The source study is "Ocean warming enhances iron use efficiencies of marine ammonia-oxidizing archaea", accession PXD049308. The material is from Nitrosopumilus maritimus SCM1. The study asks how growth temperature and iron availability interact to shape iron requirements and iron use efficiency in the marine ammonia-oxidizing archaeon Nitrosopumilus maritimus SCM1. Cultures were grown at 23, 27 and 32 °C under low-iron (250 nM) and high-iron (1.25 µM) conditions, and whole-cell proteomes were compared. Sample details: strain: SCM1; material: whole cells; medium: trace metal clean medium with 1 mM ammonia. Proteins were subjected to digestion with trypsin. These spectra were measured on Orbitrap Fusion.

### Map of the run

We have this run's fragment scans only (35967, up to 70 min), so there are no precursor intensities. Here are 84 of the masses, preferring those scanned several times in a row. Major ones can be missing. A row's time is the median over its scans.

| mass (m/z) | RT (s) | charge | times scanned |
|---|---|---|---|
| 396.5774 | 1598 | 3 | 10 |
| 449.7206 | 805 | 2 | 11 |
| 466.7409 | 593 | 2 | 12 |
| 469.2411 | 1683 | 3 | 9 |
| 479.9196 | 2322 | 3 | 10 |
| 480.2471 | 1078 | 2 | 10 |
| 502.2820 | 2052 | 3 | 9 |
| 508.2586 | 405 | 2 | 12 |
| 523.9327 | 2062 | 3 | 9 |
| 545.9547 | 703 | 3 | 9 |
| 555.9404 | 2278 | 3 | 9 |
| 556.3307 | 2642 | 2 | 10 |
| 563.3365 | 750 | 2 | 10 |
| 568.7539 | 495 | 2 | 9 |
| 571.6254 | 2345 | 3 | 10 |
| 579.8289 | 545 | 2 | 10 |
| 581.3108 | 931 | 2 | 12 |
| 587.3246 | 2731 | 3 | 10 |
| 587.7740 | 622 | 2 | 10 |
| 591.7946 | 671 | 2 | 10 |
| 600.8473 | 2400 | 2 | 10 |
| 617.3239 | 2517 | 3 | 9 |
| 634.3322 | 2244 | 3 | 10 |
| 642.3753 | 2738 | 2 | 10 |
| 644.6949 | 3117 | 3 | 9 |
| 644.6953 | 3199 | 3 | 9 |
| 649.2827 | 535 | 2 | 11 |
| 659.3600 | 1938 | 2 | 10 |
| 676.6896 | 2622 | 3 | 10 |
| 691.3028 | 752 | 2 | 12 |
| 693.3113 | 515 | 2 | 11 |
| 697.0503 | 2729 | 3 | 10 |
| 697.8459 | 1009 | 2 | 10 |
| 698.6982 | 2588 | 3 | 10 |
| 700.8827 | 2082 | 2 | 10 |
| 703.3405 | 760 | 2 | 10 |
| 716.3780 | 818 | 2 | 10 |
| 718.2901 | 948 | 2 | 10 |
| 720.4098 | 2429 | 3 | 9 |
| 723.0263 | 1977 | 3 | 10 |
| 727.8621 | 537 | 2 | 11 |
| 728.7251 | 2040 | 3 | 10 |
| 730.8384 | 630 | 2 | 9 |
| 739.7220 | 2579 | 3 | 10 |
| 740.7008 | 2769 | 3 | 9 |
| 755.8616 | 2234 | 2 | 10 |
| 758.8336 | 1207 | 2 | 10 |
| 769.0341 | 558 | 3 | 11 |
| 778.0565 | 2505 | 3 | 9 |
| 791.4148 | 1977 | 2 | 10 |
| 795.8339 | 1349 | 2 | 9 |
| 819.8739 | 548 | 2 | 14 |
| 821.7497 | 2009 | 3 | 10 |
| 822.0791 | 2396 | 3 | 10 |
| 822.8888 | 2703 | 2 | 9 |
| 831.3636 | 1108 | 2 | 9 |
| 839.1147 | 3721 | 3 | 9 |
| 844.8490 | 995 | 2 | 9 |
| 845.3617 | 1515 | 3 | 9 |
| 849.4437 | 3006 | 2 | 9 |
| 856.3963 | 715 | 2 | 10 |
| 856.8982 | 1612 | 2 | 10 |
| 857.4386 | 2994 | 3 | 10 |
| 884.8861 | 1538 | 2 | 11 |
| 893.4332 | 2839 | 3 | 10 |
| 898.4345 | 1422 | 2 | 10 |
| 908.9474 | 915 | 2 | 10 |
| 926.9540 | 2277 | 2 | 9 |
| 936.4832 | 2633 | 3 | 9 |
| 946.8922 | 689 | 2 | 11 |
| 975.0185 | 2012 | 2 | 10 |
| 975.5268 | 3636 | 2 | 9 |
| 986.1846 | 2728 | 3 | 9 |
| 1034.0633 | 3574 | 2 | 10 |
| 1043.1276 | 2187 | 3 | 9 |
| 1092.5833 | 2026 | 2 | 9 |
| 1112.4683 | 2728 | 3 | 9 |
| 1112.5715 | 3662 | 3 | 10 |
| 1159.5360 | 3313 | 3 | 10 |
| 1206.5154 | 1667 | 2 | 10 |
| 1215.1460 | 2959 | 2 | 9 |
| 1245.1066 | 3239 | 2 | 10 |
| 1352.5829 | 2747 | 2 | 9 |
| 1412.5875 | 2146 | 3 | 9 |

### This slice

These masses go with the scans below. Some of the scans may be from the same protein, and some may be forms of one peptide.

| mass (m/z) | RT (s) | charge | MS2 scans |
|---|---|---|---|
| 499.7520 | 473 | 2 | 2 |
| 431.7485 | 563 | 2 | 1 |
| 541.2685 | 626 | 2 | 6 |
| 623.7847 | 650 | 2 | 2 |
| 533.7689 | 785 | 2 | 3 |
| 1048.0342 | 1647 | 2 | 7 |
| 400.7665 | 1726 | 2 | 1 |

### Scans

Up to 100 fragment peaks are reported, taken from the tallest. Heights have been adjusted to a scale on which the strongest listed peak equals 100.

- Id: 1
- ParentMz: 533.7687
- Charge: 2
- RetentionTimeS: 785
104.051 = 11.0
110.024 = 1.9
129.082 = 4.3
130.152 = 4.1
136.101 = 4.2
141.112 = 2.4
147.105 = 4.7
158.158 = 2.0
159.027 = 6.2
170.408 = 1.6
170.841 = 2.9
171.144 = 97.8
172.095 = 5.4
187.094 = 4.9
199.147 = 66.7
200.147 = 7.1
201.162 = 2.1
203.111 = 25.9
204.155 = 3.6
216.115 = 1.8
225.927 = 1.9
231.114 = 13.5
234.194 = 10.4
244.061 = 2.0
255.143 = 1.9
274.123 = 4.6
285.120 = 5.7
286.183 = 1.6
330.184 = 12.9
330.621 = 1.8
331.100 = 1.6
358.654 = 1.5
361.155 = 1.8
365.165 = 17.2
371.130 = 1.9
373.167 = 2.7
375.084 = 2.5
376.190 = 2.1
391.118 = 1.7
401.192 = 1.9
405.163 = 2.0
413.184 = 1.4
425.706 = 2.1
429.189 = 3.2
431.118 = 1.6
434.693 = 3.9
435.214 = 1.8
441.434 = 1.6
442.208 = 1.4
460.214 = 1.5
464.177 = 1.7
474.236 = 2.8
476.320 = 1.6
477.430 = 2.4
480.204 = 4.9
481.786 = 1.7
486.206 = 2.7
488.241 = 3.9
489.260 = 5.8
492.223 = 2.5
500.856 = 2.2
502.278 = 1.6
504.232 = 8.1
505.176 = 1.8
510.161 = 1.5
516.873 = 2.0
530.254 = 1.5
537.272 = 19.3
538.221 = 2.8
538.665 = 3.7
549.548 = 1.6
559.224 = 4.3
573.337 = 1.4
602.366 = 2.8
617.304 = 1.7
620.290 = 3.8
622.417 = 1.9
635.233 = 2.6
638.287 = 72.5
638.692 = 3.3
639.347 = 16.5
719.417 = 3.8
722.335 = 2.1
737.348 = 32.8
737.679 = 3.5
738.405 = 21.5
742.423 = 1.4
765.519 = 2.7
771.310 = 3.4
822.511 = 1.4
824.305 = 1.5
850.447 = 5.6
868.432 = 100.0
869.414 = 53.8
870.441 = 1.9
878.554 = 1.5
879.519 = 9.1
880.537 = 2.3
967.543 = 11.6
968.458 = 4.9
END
Assignment: VVMVTGDMSK
P(correct): 90%
Fragment annotation: y4 480.204; y6 +TG 638.287; y7 +V 737.348; y8++ +M 434.693; b2 +VV 199.147; b3 +M 330.184; y6-H2O 620.290; y8-H2O++ 425.706; a2 171.144; int. VTGD 373.167; Imm-M 104.051; b2 13C 200.147

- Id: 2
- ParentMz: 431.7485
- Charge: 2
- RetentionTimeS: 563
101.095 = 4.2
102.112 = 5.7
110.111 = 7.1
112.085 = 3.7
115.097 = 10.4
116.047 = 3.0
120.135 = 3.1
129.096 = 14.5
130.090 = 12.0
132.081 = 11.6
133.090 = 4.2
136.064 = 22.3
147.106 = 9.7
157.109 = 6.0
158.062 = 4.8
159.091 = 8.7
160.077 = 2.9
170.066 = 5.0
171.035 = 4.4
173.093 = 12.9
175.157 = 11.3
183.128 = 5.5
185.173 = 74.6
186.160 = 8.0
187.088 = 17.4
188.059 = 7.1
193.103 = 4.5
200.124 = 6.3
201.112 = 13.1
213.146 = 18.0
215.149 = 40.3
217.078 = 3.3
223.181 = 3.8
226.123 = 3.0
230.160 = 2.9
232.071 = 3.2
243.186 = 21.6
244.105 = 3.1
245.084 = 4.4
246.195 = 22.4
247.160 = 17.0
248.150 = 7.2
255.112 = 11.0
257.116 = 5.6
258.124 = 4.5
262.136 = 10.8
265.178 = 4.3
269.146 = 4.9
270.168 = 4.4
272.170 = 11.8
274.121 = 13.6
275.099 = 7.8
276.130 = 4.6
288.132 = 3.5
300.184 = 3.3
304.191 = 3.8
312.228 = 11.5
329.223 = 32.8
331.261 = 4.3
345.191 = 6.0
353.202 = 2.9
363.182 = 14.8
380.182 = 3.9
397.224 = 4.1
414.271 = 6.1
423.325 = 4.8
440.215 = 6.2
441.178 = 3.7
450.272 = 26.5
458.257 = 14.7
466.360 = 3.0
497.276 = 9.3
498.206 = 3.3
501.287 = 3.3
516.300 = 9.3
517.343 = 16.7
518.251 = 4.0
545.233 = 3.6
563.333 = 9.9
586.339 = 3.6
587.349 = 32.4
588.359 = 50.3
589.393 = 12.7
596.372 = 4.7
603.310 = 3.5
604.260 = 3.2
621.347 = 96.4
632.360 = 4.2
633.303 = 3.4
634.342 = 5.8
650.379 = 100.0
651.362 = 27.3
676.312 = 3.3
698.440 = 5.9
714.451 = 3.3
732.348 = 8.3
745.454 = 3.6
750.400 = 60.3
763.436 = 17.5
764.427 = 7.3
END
Assignment: VISISTDK
P(correct): 90%
Fragment annotation: y2 +DK 262.136; y3 +T 363.182; y7 763.436; b3 +VIS 300.184; y1-NH3 130.090; y6-NH3 633.303; y7 13C 764.427

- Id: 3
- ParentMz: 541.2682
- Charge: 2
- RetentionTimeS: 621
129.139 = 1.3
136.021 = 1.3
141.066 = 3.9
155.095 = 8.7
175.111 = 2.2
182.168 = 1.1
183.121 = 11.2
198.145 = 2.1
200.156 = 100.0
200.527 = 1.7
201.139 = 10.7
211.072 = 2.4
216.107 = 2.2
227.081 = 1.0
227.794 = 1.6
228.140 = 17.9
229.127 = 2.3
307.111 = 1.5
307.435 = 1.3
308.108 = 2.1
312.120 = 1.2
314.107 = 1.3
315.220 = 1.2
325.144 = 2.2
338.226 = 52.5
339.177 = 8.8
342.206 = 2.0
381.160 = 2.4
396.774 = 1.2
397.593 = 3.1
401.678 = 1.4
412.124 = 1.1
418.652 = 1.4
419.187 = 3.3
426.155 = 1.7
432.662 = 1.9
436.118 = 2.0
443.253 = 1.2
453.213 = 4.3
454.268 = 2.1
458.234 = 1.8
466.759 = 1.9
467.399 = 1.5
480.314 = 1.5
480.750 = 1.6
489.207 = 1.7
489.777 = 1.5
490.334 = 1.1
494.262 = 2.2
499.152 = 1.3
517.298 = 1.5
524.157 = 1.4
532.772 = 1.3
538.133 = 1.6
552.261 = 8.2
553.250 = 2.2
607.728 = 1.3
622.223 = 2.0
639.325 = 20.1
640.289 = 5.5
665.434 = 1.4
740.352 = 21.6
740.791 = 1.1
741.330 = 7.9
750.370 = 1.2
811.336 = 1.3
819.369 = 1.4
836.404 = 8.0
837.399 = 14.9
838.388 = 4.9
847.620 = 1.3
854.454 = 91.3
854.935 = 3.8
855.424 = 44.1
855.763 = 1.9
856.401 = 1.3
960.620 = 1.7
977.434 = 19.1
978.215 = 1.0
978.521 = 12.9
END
Assignment: NINTSVDYR
P(correct): 99%
Fragment annotation: y3 +DYR 453.213; y4 +V 552.261; y5 +S 639.325; y6 +T 740.352; b2 +NI 228.140; y7-H2O 836.404; y7-NH3 837.399; y7-NH3++ 419.187; b3-NH3 325.144; precursor-NH3++ 532.772; y7-NH3 13C 838.388

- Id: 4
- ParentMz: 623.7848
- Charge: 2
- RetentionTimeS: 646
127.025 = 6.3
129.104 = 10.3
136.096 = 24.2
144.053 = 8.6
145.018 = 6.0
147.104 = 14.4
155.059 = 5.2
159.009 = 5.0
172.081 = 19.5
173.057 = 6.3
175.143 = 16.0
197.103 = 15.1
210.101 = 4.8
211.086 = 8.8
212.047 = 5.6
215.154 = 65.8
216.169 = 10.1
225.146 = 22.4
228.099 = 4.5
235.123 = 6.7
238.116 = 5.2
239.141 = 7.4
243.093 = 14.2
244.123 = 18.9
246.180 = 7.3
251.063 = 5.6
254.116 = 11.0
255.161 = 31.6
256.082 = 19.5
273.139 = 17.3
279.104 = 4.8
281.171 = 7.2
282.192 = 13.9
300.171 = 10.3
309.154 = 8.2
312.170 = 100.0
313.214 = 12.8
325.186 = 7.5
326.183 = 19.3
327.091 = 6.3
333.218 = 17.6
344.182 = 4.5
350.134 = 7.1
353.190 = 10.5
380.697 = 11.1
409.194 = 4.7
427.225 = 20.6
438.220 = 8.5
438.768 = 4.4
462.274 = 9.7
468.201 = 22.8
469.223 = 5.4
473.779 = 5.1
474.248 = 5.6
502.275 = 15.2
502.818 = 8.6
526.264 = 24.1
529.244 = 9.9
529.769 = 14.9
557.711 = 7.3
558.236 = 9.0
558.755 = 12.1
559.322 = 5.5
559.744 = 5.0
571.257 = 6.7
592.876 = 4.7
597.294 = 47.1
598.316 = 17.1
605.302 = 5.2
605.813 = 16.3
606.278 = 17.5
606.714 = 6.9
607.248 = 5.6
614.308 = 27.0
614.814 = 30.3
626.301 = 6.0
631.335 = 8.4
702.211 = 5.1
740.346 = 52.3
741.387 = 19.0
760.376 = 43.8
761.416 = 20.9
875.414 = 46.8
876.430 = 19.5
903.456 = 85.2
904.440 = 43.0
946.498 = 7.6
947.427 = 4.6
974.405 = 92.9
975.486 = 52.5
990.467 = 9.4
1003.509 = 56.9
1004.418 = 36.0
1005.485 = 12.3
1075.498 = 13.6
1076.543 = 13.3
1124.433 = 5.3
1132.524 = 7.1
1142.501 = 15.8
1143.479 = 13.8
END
Assignment: NGTAYDYESVK
P(correct): 90%
Fragment annotation: y2 +VK 246.180; y3 +S 333.218; y4 +E 462.274; y6 +DY 740.346; y9 +TAY 1075.498; y10 +G 1132.524; y1-H2O 129.104; y9-H2O++ 529.244; y10-NH3++ 558.236

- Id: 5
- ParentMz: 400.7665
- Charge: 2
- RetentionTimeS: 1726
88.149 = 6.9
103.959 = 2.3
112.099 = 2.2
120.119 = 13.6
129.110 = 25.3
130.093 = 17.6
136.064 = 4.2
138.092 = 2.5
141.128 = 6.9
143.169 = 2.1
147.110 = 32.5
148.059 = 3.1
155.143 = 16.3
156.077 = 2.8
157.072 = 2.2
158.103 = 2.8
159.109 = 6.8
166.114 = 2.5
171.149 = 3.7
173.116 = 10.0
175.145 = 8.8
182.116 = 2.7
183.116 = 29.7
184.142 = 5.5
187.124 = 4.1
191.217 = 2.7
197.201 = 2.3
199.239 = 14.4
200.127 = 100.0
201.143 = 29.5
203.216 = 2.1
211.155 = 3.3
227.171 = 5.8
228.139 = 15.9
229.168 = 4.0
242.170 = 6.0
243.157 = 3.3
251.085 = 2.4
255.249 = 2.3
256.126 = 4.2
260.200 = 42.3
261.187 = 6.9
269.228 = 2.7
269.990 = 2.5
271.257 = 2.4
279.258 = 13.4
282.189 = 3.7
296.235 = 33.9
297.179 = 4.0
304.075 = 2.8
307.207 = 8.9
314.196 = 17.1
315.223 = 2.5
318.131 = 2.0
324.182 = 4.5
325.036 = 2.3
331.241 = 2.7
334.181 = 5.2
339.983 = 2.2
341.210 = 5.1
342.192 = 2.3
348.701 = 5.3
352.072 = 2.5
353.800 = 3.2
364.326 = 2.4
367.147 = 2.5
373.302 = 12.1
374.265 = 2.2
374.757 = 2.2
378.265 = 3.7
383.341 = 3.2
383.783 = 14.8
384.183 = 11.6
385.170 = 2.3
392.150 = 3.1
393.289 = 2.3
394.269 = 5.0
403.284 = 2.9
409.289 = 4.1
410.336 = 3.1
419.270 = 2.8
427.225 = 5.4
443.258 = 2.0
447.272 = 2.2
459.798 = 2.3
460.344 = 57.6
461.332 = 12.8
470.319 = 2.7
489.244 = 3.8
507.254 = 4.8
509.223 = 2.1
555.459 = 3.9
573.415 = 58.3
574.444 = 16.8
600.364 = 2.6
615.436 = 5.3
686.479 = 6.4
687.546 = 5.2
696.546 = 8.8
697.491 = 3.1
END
Assignment: NLISIIK
P(correct): 99%
Fragment annotation: y1 +K 147.110; y2 +I 260.200; y5 +ISI 573.415; y6 +L 686.479; b2 +NL 228.139; b3 +I 341.210; b3-NH3 324.182

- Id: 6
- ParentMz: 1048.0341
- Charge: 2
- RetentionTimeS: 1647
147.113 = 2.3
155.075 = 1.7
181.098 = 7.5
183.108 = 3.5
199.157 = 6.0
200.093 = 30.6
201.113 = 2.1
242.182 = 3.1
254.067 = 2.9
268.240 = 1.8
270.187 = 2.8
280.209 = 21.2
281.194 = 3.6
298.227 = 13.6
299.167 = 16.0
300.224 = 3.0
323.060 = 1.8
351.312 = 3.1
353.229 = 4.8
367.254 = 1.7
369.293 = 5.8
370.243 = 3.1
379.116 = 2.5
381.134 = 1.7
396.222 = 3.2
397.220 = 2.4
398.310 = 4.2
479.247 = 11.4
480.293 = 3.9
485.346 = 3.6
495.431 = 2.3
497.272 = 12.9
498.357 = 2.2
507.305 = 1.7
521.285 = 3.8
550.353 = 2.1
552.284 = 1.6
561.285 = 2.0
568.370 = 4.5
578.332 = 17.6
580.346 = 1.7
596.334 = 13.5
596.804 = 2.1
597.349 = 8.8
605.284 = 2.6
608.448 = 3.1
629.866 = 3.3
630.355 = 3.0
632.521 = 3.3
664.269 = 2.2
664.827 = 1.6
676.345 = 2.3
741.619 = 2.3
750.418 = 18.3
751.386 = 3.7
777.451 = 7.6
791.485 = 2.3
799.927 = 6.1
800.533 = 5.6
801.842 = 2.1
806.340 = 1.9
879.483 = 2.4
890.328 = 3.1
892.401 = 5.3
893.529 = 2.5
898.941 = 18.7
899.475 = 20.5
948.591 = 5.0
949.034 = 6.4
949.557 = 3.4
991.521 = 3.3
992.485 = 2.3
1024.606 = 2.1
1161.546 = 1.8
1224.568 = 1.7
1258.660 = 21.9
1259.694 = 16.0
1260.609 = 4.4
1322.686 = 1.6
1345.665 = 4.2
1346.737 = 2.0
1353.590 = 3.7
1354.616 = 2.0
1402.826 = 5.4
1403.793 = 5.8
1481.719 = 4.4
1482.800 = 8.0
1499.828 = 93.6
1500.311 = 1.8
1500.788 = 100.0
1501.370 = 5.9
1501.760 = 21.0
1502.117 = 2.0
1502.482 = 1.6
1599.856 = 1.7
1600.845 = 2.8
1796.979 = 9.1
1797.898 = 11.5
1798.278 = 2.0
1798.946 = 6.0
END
Assignment: AQVPTVPGSPGLVDTAEEAEK
P(correct): 99%
Fragment annotation: y1 +K 147.113; y5 605.284; y8 +DTA 892.401; y11 +GLV 1161.546; y12 +P 1258.660; y13 +S 1345.665; y16++ +VPG 799.927; y18++ +PT 898.941; b3 +AQV 299.167; b4 +P 396.222; b5 +T 497.272; b6 +V 596.334; b8 +PG 750.418; b11 +SPG 991.521; y13-NH3++ 664.827; y15-H2O 1481.719; b5-H2O 479.247; b6-H2O 578.332; b7-NH3 676.345

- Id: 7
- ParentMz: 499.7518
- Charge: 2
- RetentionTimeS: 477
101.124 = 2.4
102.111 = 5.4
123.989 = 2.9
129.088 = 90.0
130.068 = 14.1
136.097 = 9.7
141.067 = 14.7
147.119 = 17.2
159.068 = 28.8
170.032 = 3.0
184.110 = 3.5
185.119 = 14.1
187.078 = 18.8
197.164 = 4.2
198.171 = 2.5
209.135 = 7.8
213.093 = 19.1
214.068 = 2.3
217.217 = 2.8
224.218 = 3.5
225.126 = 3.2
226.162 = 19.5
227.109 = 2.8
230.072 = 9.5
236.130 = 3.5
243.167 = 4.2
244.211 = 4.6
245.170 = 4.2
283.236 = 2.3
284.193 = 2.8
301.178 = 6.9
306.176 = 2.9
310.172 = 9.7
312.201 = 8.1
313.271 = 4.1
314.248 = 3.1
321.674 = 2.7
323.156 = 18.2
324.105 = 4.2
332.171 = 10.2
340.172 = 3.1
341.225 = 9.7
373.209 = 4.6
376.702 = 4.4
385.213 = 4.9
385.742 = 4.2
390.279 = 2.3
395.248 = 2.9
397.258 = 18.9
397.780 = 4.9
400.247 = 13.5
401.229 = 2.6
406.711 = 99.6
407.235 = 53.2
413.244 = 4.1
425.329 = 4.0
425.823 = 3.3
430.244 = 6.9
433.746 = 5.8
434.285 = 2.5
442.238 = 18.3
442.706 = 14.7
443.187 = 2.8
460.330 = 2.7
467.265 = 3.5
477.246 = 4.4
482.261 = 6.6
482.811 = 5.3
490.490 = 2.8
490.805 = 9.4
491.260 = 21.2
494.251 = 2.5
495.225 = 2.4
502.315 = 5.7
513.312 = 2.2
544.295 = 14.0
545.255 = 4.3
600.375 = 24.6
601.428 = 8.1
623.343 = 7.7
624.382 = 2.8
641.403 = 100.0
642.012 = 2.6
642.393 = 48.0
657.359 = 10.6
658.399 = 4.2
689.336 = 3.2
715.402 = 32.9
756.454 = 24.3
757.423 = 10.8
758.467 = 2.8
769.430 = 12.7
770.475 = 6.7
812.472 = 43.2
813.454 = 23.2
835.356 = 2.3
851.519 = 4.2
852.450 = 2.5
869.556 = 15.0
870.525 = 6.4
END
Assignment: DNKPFSYK
P(correct): 90%
Fragment annotation: y2 +YK 310.172; y4 +FS 544.295; y6 +KP 769.430; y6++ 385.213; y7++ +N 442.238; b2 +DN 230.072; b6 689.336; y5-H2O 623.343; y6-NH3++ 376.702; b3-H2O 340.172; b7-NH3 835.356

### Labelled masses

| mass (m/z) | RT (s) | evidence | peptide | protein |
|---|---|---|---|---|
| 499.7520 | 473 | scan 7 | DNKPFSYK | NADP oxidoreductase coenzyme F420-dependent (A9A1V5) |
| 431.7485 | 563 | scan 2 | VISISTDK | Polysaccharide biosynthesis protein CapD (A9A156) |
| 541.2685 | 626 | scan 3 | NINTSVDYR | Uncharacterized protein (A9A394) |
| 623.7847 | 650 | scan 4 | NGTAYDYESVK | Uncharacterized protein (A9A5G0) |
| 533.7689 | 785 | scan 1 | VVMVTGDMSK | Response regulator receiver protein (A9A175) |
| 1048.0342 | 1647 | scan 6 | AQVPTVPGSPGLVDTAEEAEK | Carbamoyl-phosphate synthase L chain ATP-binding (A9A341) |
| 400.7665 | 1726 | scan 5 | NLISIIK | UDP-N-acetylglucosamine 2-epimerase domain-containing protein (A9A1R8) |